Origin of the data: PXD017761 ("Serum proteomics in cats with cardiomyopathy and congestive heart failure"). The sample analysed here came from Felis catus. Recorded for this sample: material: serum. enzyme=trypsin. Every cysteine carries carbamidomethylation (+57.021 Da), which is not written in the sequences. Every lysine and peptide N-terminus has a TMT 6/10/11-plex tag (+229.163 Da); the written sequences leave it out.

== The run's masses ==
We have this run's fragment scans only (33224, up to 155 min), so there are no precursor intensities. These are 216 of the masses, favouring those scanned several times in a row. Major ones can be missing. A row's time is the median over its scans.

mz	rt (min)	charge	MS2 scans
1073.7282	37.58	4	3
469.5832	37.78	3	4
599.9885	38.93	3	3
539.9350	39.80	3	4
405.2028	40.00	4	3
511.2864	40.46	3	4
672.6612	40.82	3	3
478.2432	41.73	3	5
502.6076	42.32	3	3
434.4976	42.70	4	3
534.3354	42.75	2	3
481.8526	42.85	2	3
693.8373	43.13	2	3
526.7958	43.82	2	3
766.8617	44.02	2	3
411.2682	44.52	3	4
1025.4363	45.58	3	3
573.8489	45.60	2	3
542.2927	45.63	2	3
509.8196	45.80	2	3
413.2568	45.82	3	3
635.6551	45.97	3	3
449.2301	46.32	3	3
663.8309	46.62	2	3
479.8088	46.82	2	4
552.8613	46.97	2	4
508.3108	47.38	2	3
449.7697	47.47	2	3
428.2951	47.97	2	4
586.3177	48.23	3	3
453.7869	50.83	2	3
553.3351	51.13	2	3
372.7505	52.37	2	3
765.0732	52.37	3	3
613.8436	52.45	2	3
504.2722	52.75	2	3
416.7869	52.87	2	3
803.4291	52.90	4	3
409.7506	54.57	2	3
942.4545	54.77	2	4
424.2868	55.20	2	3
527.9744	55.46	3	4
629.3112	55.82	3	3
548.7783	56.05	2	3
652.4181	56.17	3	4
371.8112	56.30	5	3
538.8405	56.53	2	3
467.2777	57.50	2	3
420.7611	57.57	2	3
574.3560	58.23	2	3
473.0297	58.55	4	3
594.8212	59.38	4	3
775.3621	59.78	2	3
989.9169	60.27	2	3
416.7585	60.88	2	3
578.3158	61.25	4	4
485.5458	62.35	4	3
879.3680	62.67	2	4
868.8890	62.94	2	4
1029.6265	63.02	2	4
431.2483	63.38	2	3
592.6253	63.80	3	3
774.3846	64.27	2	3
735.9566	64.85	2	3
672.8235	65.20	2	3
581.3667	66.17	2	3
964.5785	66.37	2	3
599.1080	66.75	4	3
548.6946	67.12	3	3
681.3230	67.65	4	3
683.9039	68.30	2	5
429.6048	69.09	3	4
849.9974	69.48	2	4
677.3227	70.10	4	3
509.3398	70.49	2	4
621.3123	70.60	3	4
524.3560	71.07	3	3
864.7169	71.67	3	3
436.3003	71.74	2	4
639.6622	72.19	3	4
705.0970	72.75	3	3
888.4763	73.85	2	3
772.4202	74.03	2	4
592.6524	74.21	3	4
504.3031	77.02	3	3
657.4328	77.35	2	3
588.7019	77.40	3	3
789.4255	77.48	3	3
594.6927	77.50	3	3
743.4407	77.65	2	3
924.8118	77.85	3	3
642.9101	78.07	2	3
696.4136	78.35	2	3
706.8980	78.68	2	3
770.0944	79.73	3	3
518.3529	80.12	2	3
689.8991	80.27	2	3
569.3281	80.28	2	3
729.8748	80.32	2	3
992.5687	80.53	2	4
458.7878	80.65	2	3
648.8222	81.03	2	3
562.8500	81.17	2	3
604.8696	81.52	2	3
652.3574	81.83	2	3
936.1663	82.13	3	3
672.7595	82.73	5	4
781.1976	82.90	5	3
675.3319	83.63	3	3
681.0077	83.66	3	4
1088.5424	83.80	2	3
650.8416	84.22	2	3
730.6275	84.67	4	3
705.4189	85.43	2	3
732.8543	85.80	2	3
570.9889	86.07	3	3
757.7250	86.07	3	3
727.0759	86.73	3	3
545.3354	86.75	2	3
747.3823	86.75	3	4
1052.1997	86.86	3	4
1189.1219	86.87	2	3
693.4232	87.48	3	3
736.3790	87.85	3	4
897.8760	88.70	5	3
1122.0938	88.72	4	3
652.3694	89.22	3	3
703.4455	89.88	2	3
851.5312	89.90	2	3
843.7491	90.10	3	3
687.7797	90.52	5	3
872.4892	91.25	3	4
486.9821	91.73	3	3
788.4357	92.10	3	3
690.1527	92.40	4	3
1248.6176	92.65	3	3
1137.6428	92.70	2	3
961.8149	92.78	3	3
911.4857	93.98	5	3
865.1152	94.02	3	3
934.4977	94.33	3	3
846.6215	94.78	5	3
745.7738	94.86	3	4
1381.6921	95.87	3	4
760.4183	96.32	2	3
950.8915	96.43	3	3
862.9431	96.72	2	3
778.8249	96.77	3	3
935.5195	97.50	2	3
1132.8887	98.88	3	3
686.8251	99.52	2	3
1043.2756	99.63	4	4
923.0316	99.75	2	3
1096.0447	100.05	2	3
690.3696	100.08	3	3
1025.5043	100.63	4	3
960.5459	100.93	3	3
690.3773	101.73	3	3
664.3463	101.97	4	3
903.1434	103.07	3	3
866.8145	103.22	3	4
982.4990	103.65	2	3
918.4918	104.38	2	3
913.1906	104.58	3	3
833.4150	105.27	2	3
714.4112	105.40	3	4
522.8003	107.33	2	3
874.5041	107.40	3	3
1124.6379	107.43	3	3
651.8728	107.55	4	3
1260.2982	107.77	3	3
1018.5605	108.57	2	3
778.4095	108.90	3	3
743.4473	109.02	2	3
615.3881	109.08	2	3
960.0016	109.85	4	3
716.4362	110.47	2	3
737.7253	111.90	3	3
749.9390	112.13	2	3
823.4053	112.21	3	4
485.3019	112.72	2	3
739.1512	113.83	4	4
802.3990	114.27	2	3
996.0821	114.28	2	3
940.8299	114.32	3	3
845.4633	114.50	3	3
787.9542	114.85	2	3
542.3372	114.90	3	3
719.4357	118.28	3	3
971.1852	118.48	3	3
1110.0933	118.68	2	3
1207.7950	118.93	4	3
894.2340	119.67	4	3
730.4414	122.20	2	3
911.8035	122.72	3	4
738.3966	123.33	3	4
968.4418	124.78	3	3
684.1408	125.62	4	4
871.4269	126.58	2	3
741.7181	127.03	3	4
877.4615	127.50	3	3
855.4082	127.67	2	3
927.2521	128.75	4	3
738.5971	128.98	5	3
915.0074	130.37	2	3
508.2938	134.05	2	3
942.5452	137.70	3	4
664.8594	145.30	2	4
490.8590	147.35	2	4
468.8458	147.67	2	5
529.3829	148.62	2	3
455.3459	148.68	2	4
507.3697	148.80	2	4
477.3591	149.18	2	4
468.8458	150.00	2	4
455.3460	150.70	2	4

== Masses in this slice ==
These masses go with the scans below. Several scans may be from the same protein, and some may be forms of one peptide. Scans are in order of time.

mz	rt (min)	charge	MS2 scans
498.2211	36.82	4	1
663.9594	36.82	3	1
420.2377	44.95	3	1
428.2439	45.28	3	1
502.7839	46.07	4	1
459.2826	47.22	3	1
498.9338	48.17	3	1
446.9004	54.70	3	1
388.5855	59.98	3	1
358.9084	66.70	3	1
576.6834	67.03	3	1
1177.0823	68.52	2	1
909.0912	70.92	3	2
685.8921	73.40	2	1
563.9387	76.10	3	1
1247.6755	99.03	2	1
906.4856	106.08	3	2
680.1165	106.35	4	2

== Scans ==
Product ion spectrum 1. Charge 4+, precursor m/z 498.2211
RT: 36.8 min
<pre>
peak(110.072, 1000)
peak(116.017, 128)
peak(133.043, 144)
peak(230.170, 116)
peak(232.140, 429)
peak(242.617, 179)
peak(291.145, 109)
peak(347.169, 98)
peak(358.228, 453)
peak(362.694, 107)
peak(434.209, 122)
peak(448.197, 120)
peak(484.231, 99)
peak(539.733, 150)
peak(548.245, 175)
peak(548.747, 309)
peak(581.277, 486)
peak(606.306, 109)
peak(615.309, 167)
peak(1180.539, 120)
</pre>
Potential peptides:
- QPCHNNDPGCPHDGR 0.99
Annotation:
232.14: y2
347.17: y3
484.23: y4
242.62: y4 2+
581.28: y5
291.15: y5 2+
448.20: y8 2+
358.23: b1
615.31: b3
548.25: b7 2+
539.73: b7-NH3 2+
110.07: imm. H
133.04: imm. C(cam)
230.17: tag ion

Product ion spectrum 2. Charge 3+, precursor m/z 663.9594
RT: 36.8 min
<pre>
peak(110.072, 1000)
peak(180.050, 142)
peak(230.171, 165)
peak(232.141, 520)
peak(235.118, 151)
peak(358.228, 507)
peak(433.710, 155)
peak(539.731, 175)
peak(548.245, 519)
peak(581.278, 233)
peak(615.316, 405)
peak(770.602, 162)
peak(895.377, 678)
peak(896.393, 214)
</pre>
The same neutral mass as scan 1, in a different charge state and at about the same time. Shared peaks include that scan's b1, b3, b7 2+, y2 and y5.
Potential peptides:
- QPCHNNDPGCPHDGR 0.90
Annotation:
232.14: y2
581.28: y5
895.38: y8
358.23: b1
615.32: b3
433.71: b5 2+
548.25: b7 2+
539.73: b7-NH3 2+
235.12: int PH
110.07: imm. H
230.17: tag ion

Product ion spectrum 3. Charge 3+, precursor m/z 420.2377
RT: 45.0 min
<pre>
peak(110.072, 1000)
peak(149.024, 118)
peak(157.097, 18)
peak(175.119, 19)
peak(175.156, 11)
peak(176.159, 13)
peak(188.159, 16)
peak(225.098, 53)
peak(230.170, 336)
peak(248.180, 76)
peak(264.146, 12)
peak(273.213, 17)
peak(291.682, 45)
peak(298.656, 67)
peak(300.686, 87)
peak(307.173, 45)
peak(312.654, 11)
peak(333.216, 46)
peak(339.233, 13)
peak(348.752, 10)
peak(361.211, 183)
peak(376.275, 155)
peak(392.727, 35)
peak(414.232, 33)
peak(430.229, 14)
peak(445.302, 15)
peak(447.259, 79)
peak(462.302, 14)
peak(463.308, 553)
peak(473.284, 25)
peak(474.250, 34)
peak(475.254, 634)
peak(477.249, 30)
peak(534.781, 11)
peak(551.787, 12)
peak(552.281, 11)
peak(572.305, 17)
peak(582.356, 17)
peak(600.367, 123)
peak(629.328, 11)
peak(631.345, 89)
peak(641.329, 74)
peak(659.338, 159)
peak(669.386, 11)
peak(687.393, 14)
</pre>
Potential peptides:
- MNPSHSK 0.99
Annotation:
376.28: y1
463.31: y2
600.37: y3
300.69: y3 2+
687.39: y4
392.73: y5 2+
361.21: b1
475.25: b2
572.31: b3
659.34: b4
445.30: y2-H2O
582.36: y3-H2O
291.68: y3-H2O 2+
669.39: y4-H2O
641.33: b4-H2O
333.22: a1
447.26: a2
631.35: a4
414.23: precursor-H2O 3+
225.10: int SH
110.07: imm. H
230.17: tag ion

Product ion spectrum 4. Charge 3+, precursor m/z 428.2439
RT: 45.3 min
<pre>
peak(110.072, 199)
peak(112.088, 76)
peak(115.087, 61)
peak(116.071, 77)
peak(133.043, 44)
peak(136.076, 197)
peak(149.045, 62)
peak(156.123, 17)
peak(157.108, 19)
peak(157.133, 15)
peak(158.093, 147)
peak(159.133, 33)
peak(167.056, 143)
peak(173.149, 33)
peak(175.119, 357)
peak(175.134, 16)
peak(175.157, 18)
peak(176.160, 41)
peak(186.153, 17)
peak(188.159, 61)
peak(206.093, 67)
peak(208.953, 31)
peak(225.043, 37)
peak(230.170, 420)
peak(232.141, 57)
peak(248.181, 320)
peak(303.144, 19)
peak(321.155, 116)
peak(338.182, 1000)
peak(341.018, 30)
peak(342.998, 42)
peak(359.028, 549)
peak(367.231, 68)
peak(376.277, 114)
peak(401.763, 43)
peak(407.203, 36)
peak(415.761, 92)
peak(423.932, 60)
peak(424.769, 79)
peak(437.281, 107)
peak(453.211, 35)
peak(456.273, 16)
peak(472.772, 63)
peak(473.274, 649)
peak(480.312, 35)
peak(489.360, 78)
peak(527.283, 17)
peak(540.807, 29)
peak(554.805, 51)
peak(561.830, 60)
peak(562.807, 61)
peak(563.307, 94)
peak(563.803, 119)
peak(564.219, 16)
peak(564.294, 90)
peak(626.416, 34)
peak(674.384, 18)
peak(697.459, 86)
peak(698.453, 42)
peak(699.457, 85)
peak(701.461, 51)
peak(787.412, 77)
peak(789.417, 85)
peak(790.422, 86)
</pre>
Potential peptides:
- GKGEN(+0.98)YR 0.95
Annotation:
175.12: y1
338.18: y2
453.21: y3
415.76: b4 2+
473.27: b5 2+
554.81: b6 2+
157.11: y1-H2O
158.09: y1-NH3
321.16: y2-NH3
112.09: imm. R-NH3
136.08: imm. Y
230.17: tag ion

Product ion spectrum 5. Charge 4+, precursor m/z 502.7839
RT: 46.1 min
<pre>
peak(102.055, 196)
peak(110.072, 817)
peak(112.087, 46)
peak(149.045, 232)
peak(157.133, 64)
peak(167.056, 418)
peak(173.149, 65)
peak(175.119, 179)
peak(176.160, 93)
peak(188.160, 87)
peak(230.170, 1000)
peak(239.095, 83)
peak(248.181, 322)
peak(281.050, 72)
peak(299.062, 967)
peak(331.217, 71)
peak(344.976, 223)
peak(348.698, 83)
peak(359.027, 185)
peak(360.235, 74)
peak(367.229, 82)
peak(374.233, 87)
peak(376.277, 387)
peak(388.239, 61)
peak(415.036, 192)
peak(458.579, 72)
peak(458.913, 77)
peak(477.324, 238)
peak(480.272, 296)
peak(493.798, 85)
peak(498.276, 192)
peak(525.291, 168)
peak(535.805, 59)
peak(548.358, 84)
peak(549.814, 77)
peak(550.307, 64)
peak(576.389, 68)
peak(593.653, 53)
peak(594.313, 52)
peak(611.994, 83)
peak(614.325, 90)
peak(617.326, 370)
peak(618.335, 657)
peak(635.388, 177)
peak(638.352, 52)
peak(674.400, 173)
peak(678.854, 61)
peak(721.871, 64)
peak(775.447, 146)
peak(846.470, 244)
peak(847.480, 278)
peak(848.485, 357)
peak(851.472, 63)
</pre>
Potential peptides:
- KCPDREESATK 0.99
Annotation:
376.28: y1
477.32: y2
548.36: y3
635.39: y4
525.29: y7 2+
374.23: b2 2+
480.27: b4 2+
458.58: b7 3+
549.81: b5-NH3 2+
614.33: b6-NH3 2+
678.85: b7-NH3 2+
721.87: b8-H2O 2+
498.28: precursor-H2O 4+
102.06: imm. E
112.09: imm. R-NH3
230.17: tag ion
458.91: b7 3+ M+1

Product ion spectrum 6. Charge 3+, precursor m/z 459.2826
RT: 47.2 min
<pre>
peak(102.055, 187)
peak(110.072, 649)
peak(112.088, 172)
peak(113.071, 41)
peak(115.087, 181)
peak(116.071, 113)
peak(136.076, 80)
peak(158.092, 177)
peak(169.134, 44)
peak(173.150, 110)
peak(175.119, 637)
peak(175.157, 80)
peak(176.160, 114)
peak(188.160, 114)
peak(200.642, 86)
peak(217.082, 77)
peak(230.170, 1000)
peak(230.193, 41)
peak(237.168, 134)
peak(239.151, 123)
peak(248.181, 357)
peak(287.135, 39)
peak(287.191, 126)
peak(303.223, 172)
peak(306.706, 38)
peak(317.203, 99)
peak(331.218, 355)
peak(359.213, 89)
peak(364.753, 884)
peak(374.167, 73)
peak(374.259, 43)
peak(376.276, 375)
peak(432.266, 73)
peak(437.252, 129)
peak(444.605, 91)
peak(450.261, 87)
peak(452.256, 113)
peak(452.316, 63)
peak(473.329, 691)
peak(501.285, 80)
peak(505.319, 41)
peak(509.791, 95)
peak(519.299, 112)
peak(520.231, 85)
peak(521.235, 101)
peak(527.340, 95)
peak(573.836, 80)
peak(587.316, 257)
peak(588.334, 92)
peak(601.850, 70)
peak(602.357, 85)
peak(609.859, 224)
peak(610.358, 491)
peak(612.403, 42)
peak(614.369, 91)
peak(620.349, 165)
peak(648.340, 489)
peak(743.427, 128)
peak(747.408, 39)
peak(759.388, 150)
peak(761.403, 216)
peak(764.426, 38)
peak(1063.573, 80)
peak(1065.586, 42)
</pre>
Potential peptides:
- TTSEVRPK 0.99
Annotation:
376.28: y1
473.33: y2
237.17: y2 2+
364.75: y4 2+
331.22: b1
432.27: b2
519.30: b3
648.34: b4
747.41: b5
452.26: b6 2+
612.40: y3-NH3
306.71: y3-NH3 2+
501.29: b3-H2O
303.22: a1
620.35: a4
102.06: imm. E
112.09: imm. R-NH3
230.17: tag ion

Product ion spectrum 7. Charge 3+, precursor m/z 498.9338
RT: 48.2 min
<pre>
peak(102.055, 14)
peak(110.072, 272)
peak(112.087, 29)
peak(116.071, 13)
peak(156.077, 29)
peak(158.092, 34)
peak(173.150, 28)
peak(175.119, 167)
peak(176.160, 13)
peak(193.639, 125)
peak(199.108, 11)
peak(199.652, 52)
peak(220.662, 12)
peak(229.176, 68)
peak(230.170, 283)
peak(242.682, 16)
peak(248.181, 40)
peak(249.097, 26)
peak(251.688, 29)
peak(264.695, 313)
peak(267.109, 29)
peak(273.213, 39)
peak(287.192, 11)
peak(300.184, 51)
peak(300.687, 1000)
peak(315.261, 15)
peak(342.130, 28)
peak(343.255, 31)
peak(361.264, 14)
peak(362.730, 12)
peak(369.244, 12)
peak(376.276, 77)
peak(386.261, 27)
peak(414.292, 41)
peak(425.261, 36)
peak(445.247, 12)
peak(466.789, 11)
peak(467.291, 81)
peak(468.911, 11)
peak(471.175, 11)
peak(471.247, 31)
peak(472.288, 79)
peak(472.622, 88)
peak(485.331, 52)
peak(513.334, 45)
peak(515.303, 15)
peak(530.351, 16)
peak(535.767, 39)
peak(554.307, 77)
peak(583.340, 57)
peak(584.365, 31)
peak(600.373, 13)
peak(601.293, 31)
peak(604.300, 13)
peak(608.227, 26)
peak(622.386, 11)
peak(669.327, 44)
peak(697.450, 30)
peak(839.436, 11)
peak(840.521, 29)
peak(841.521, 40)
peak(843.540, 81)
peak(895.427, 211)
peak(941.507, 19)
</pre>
Potential peptides:
- RVDPEDEHLR 0.99
Annotation:
175.12: y1
425.26: y3
554.31: y4
669.33: y5
895.43: y7
193.64: b1 2+
600.37: b3
300.69: b3 2+
471.25: b6 2+
535.77: b7 2+
604.30: b8 2+
158.09: y1-NH3
583.34: b3-NH3
249.10: int EH-H2O
267.11: int EH
342.13: int DPE
471.18: int PEDE
608.23: int PEDEH
102.06: imm. E
110.07: imm. H
112.09: imm. R-NH3
230.17: tag ion

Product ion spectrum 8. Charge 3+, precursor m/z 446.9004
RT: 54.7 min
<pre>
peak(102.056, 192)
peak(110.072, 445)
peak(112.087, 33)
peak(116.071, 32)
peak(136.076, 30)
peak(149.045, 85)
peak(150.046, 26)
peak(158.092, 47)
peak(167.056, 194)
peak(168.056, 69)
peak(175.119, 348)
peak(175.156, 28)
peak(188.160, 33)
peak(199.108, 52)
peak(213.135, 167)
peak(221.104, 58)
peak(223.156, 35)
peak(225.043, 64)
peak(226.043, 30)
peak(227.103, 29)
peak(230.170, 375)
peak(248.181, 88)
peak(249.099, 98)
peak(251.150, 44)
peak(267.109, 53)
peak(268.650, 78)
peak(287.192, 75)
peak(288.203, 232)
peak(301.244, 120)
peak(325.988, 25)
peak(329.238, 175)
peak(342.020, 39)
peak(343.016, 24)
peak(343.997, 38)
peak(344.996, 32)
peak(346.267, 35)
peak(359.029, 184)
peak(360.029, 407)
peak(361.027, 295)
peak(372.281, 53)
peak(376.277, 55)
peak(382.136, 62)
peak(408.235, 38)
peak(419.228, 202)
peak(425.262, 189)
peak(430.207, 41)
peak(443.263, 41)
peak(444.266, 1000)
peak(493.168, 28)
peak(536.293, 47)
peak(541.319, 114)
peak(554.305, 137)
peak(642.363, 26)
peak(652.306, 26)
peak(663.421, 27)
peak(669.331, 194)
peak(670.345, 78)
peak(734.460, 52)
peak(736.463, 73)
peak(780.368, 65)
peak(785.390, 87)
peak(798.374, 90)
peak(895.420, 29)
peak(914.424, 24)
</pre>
Against scan 7, this peptide measures about 156.10 Da lighter. Shared peaks include scan 7's y1, y3, y4, y5 and y7. Shifted by that mass: scan 7's b3 to 444.27 (b2 here).
Potential peptides:
- VDPEDEHLR 0.99
Annotation:
175.12: y1
288.20: y2
425.26: y3
213.14: y3 2+
554.31: y4
669.33: y5
798.37: y6
895.42: y7
329.24: b1
444.27: b2
541.32: b3
785.39: b5
914.42: b6
158.09: y1-NH3
408.24: y3-NH3
536.29: y4-H2O
268.65: y4-H2O 2+
652.31: y5-NH3
780.37: y6-H2O
301.24: a1
199.11: int PE-CO
223.16: int HL-CO
227.10: int PE
249.10: int EH-H2O
251.15: int HL
267.11: int EH
382.14: int DEH
102.06: imm. E
110.07: imm. H
112.09: imm. R-NH3
230.17: tag ion

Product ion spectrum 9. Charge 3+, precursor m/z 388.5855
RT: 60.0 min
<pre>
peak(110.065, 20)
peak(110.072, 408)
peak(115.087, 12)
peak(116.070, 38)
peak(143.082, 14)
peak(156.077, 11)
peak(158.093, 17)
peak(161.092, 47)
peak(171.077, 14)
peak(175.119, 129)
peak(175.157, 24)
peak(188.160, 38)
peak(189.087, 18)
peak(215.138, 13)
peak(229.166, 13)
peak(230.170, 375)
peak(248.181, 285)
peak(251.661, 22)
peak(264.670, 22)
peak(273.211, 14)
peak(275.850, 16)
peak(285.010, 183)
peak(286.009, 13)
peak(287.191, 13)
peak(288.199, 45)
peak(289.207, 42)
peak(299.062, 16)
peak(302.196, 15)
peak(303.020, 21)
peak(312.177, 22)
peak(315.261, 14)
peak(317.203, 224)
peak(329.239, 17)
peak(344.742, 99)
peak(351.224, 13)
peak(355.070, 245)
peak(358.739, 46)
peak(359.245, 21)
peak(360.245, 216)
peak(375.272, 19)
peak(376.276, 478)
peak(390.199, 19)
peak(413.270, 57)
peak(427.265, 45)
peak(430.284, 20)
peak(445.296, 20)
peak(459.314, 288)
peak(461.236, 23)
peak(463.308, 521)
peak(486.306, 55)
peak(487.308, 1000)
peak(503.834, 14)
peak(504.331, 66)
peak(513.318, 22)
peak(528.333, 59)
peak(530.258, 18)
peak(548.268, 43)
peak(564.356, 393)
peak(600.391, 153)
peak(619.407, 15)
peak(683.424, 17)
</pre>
Potential peptides:
- SAVITSK 0.90
Annotation:
376.28: y1
463.31: y2
564.36: y3
317.20: b1
487.31: b3
600.39: b4
359.25: y1-NH3
445.30: y2-H2O
683.42: b5-H2O
289.21: a1
360.25: a2
459.31: a3
161.09: int TS-CO
171.08: int TS-H2O
189.09: int TS
215.14: int IT
230.17: tag ion

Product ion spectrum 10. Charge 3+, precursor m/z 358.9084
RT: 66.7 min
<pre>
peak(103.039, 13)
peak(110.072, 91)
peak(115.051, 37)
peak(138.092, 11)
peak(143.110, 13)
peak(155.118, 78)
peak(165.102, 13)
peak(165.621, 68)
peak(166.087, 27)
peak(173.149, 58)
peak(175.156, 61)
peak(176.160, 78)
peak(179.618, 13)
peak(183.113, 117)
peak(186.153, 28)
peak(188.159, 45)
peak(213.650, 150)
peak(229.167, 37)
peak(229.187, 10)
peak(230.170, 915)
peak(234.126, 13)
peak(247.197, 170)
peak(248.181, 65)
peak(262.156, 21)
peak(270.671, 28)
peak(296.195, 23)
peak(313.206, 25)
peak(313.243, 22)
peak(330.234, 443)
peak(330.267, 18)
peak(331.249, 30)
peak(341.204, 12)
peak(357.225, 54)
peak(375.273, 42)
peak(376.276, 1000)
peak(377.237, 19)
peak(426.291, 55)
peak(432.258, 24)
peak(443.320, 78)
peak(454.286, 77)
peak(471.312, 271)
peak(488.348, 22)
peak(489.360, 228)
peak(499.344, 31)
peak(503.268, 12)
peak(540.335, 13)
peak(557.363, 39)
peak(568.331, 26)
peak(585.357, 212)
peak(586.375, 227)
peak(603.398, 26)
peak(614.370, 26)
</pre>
Potential peptides:
- GLAGGLK via the M+1 peak 0.80
- anything else 0.20
Annotation:
376.28: y1
489.36: y2
603.40: y4
471.31: b3
585.36: b5
586.38: y4-NH3
443.32: a3
557.36: a5
230.17: tag ion

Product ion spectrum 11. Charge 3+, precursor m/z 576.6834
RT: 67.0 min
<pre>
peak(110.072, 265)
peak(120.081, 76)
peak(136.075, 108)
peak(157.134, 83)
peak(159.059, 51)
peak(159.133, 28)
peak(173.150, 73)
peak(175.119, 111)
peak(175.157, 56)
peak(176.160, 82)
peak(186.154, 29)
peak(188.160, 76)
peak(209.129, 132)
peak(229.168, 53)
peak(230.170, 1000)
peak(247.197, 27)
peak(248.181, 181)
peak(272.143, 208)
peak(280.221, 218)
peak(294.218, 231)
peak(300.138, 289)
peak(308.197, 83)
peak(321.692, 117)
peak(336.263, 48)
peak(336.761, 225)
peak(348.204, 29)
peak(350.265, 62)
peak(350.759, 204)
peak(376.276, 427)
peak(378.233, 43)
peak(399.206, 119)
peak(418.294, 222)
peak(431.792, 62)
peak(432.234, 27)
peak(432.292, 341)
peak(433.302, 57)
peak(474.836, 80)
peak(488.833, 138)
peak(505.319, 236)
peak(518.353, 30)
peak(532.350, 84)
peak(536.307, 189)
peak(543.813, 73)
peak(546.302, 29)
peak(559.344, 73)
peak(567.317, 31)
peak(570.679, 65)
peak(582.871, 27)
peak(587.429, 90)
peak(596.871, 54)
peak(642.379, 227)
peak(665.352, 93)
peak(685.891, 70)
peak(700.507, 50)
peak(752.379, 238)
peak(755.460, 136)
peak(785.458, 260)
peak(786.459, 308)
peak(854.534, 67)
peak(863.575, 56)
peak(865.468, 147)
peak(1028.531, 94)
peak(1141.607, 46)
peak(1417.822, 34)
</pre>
Potential peptides:
- KIYLSECK 0.99
Annotation:
376.28: y1
536.31: y2
665.35: y3
752.38: y4
865.47: y5
1028.53: y6
1141.61: y7
587.43: b1
294.22: b1 2+
700.51: b2
350.76: b2 2+
863.58: b3
432.29: b3 2+
488.83: b4 2+
532.35: b5 2+
596.87: b6 2+
570.68: precursor-H2O 3+
136.08: imm. Y
230.17: tag ion

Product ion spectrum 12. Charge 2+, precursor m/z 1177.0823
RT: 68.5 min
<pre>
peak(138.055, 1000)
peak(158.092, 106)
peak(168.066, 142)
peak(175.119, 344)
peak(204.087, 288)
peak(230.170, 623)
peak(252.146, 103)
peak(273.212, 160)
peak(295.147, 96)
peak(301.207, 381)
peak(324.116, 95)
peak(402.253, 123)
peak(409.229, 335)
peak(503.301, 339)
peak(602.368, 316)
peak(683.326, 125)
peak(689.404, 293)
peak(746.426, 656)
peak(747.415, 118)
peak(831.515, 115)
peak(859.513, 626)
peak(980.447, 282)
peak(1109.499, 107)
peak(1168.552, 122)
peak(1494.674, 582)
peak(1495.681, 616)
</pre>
Potential peptides:
- ATTVSGIPCQEWGAQEPHR 0.99
Annotation:
175.12: y1
409.23: y3
1109.50: y9
1494.67: y12
301.21: b1
402.25: b2
503.30: b3
602.37: b4
689.40: b5
746.43: b6
859.51: b7
158.09: y1-NH3
295.15: y2-NH3
273.21: a1
831.52: a7
1168.55: precursor-NH3 2+
230.17: tag ion
1495.68: y12 M+1

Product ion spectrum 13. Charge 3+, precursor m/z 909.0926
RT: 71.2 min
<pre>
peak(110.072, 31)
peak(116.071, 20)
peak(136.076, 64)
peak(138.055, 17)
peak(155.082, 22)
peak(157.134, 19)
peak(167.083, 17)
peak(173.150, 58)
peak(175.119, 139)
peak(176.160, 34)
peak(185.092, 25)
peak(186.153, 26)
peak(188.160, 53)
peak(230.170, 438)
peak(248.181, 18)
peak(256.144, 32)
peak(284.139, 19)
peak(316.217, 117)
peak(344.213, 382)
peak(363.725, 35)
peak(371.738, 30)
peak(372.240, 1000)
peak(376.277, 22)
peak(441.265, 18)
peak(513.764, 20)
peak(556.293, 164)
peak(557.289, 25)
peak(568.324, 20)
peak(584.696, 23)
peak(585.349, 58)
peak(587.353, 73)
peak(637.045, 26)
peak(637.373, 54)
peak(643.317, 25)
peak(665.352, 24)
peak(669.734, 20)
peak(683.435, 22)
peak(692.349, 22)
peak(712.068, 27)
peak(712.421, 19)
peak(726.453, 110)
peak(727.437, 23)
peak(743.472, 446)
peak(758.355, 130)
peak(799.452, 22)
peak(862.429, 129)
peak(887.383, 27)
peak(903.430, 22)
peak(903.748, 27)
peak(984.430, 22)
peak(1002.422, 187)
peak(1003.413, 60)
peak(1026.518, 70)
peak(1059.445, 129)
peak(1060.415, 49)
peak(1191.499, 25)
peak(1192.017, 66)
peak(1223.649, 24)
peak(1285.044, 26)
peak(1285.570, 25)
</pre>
Potential peptides:
- NPDSDEDGPWCYTTDPNKR 0.99
Annotation:
175.12: y1
743.47: y4
372.24: y4 2+
1223.65: y8
692.35: y9 2+
862.43: y12 2+
344.21: b1
441.27: b2
556.29: b3
758.36: b5
1002.42: b7
1059.45: b8
726.45: y4-NH3
363.73: y4-NH3 2+
316.22: a1
155.08: int GP
256.14: int PW-CO
284.14: int PW
136.08: imm. Y
230.17: tag ion

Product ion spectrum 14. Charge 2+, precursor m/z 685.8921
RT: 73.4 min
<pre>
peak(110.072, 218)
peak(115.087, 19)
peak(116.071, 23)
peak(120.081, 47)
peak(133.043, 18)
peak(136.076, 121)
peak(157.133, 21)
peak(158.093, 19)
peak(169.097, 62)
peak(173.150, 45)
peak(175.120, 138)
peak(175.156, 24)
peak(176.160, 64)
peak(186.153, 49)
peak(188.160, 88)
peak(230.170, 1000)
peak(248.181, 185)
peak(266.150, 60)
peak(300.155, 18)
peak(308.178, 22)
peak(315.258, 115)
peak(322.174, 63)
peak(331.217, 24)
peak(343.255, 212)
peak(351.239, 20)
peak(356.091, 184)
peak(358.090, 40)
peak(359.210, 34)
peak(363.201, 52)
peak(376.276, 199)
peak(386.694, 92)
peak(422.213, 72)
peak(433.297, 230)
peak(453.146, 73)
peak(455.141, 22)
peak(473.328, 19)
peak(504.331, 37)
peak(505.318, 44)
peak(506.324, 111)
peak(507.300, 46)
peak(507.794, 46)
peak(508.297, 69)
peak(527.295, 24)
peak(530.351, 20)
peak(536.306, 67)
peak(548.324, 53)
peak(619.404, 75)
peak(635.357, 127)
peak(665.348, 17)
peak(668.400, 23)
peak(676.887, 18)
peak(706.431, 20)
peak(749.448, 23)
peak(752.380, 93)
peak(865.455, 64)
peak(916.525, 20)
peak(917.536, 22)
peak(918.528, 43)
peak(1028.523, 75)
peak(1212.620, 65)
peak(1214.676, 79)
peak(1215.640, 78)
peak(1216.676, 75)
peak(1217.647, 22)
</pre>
Relative to scan 11, the neutral mass is about 357.26 Da lighter. Recurring here: scan 11's y1, y2, y3, y4, y5 and y6. Moved by the same mass: that scan's b2 to 343.26 (b1 here), b3 to 506.32 (b2 here).
Potential peptides:
- IYLSECK 0.99
Annotation:
376.28: y1
536.31: y2
665.35: y3
752.38: y4
865.46: y5
1028.52: y6
343.26: b1
506.32: b2
619.40: b3
706.43: b4
315.26: a1
676.89: precursor-H2O 2+
133.04: imm. C(cam)
136.08: imm. Y
230.17: tag ion

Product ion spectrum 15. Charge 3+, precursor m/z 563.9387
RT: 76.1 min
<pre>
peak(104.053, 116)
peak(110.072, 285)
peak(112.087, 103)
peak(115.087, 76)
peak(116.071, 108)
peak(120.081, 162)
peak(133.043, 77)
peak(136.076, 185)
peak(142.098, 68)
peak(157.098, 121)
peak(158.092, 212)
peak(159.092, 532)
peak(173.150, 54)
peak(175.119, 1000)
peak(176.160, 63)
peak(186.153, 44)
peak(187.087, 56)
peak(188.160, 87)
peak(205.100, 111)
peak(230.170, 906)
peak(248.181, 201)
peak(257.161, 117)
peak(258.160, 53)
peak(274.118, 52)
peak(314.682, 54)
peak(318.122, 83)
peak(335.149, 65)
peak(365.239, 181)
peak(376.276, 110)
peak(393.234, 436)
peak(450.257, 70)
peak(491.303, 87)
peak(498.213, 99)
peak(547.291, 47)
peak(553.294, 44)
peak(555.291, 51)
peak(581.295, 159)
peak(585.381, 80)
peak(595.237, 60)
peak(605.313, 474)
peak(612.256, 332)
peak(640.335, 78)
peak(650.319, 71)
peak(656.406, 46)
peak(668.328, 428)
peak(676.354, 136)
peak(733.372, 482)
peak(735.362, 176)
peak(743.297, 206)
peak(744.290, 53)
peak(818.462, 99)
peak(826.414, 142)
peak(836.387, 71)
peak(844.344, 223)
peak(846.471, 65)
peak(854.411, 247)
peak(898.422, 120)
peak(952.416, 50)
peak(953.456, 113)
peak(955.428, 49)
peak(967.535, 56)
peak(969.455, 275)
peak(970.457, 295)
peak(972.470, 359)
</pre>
Potential peptides:
- YPDAGLTMNYCR 0.99
Annotation:
175.12: y1
335.15: y2
498.21: y3
612.26: y4
743.30: y5
844.34: y6
393.23: b1
605.31: b3
676.35: b4
733.37: b5
158.09: y1-NH3
318.12: y2-NH3
365.24: a1
104.05: imm. M
112.09: imm. R-NH3
133.04: imm. C(cam)
136.08: imm. Y
230.17: tag ion
Looks chimeric with: YGMSWVR (2+, m/z 564.30): b2 450.26, b3 581.30, b4 668.33, y6 735.36, b5 854.41

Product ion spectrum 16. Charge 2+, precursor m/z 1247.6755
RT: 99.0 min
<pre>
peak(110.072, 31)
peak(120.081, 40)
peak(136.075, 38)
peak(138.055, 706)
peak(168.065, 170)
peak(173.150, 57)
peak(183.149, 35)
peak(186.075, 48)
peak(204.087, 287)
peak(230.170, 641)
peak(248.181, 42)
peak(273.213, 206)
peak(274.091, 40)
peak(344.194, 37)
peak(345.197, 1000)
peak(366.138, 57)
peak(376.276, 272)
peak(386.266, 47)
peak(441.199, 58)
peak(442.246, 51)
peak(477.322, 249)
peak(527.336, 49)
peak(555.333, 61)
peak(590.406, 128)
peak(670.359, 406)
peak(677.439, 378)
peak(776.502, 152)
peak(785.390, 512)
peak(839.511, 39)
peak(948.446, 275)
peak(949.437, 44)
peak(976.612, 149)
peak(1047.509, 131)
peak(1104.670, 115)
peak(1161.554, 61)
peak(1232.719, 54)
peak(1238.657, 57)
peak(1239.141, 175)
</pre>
Potential peptides:
- DPLDDYVNTQGASLVSLTK 0.99
Annotation:
376.28: y1
477.32: y2
590.41: y3
677.44: y4
776.50: y5
976.61: y7
1104.67: y9
1232.72: y10
345.20: b1
442.25: b2
555.33: b3
670.36: b4
785.39: b5
948.45: b6
1047.51: b7
1161.55: b8
527.34: a3
1238.66: precursor-H2O 2+
1239.14: precursor-NH3 2+
441.20: int PLDD
136.08: imm. Y
230.17: tag ion

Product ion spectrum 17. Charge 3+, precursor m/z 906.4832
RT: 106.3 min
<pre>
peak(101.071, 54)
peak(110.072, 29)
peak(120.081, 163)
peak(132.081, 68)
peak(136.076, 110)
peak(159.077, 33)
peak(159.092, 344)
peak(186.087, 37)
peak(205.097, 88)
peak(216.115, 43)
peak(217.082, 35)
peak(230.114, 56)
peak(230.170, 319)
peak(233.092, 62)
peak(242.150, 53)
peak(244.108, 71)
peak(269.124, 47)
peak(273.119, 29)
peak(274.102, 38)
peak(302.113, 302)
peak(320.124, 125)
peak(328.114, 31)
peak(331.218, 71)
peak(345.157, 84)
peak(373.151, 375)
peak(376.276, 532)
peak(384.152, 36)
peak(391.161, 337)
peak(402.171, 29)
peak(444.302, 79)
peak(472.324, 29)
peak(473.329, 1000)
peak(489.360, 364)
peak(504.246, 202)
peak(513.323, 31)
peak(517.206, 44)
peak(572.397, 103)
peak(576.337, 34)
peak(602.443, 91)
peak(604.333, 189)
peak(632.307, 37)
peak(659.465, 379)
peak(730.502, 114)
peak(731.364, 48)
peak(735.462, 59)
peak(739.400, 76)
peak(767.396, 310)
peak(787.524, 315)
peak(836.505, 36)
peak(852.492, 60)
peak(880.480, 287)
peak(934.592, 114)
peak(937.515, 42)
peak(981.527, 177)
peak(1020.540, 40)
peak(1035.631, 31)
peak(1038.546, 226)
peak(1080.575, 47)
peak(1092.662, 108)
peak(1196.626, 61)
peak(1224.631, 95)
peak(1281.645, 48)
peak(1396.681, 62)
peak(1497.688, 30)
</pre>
Potential peptides:
- TLCYITGWGDTQGTFGAGLLK 0.99
Annotation:
376.28: y1
489.36: y2
602.44: y3
659.47: y4
730.50: y5
787.52: y6
934.59: y7
1035.63: y8
1092.66: y9
331.22: b1
444.30: b2
604.33: b3
767.40: b4
880.48: b5
981.53: b6
1038.55: b7
1224.63: b8
1281.65: b9
1396.68: b10
1020.54: b7-H2O
576.34: a3
739.40: a4
1196.63: a8
159.08: int TG
186.09: int QG
205.10: int FG
216.12: int GW-CO
217.08: int DT
230.11: int TQ
242.15: int AGL
244.11: int GW
274.10: int GDT
345.16: int TGW
101.07: imm. Q
120.08: imm. F
136.08: imm. Y
159.09: imm. W
230.17: tag ion

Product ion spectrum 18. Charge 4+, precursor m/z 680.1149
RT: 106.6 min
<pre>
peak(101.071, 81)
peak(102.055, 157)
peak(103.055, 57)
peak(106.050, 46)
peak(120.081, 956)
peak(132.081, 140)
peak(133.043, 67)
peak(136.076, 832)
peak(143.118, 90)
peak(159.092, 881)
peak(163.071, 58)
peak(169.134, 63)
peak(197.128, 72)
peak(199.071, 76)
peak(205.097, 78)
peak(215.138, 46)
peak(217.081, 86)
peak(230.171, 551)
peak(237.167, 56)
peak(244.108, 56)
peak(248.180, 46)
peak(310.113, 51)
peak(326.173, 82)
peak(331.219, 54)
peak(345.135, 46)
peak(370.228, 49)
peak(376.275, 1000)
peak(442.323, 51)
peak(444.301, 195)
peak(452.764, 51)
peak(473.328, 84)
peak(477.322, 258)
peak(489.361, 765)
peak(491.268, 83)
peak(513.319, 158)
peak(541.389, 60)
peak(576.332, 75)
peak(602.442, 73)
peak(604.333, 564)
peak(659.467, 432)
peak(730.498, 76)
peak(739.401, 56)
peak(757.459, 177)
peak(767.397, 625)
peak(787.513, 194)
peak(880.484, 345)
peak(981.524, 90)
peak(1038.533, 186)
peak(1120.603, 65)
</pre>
Same neutral mass as scan 17, at another charge and at about the same time. Recurring here: scan 17's b6, b7, y1, y2, y3, y4, y5 and y6.
Potential peptides:
- TLCYITGWGDTQGTFGAGLLK 0.99
Annotation:
376.28: y1
489.36: y2
602.44: y3
659.47: y4
730.50: y5
787.51: y6
331.22: b1
444.30: b2
604.33: b3
767.40: b4
880.48: b5
981.52: b6
1038.53: b7
576.33: a3
739.40: a4
197.13: int IT-H2O
199.07: int DT-H2O
205.10: int FG
215.14: int IT
217.08: int DT
244.11: int GW
101.07: imm. Q
120.08: imm. F
133.04: imm. C(cam)
136.08: imm. Y
159.09: imm. W
230.17: tag ion

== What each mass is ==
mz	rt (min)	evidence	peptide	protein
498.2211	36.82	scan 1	QPCHNNDPGCPHDGR	BTD
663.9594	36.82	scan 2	QPCHNNDPGCPHDGR	BTD
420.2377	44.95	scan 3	MNPSHSK	BTD
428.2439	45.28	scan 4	GKGEN(+0.98)YR	PLG
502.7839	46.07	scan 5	KCPDREESATK	PLG
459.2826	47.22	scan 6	TTSEVRPK	Multifunctional fusion protein (A0ABI7X6W9)
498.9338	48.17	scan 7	RVDPEDEHLR	Multifunctional fusion protein (A0ABI7X6W9)
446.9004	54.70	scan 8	VDPEDEHLR	Multifunctional fusion protein (A0ABI7X6W9)
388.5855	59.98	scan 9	SAVITSK	PLG
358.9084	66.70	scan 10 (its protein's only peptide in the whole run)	GLAGGLK via the M+1 peak (uncertain)	MVB12B, if the peptide is right (rests on one peptide)
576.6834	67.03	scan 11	KIYLSECK	PLG
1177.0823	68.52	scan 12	ATTVSGIPCQEWGAQEPHR	PLG
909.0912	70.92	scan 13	NPDSDEDGPWCYTTDPNKR	PLG
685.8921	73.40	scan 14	IYLSECK	PLG
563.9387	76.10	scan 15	YPDAGLTMNYCR	PLG
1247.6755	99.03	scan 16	DPLDDYVNTQGASLVSLTK	PLG
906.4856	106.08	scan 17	TLCYITGWGDTQGTFGAGLLK	PLG
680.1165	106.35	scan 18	TLCYITGWGDTQGTFGAGLLK	PLG

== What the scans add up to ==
- Scans 1, 2 and 3: 2 peptides of Biotinidase (BTD, A0ABI7ZYL9). These scans cover residues 174-188 and 351-357 of its 540 residues.
- Scans 4, 5, 9, 11, 12, 13, 14, 15, 16, 17 and 18: 10 peptides of Plasminogen (PLG, A0ABI7ZLQ3). These scans cover residues 20-38, 97-104, 154-172, 278-284, 418-429, 455-465, 496-514, 676-682 and 699-719 of its 812 residues.
- Scans 6, 7 and 8: 3 peptides of Multifunctional fusion protein (A0ABI7X6W9). These scans cover residues 34-43 and 49-56 of its 127 residues.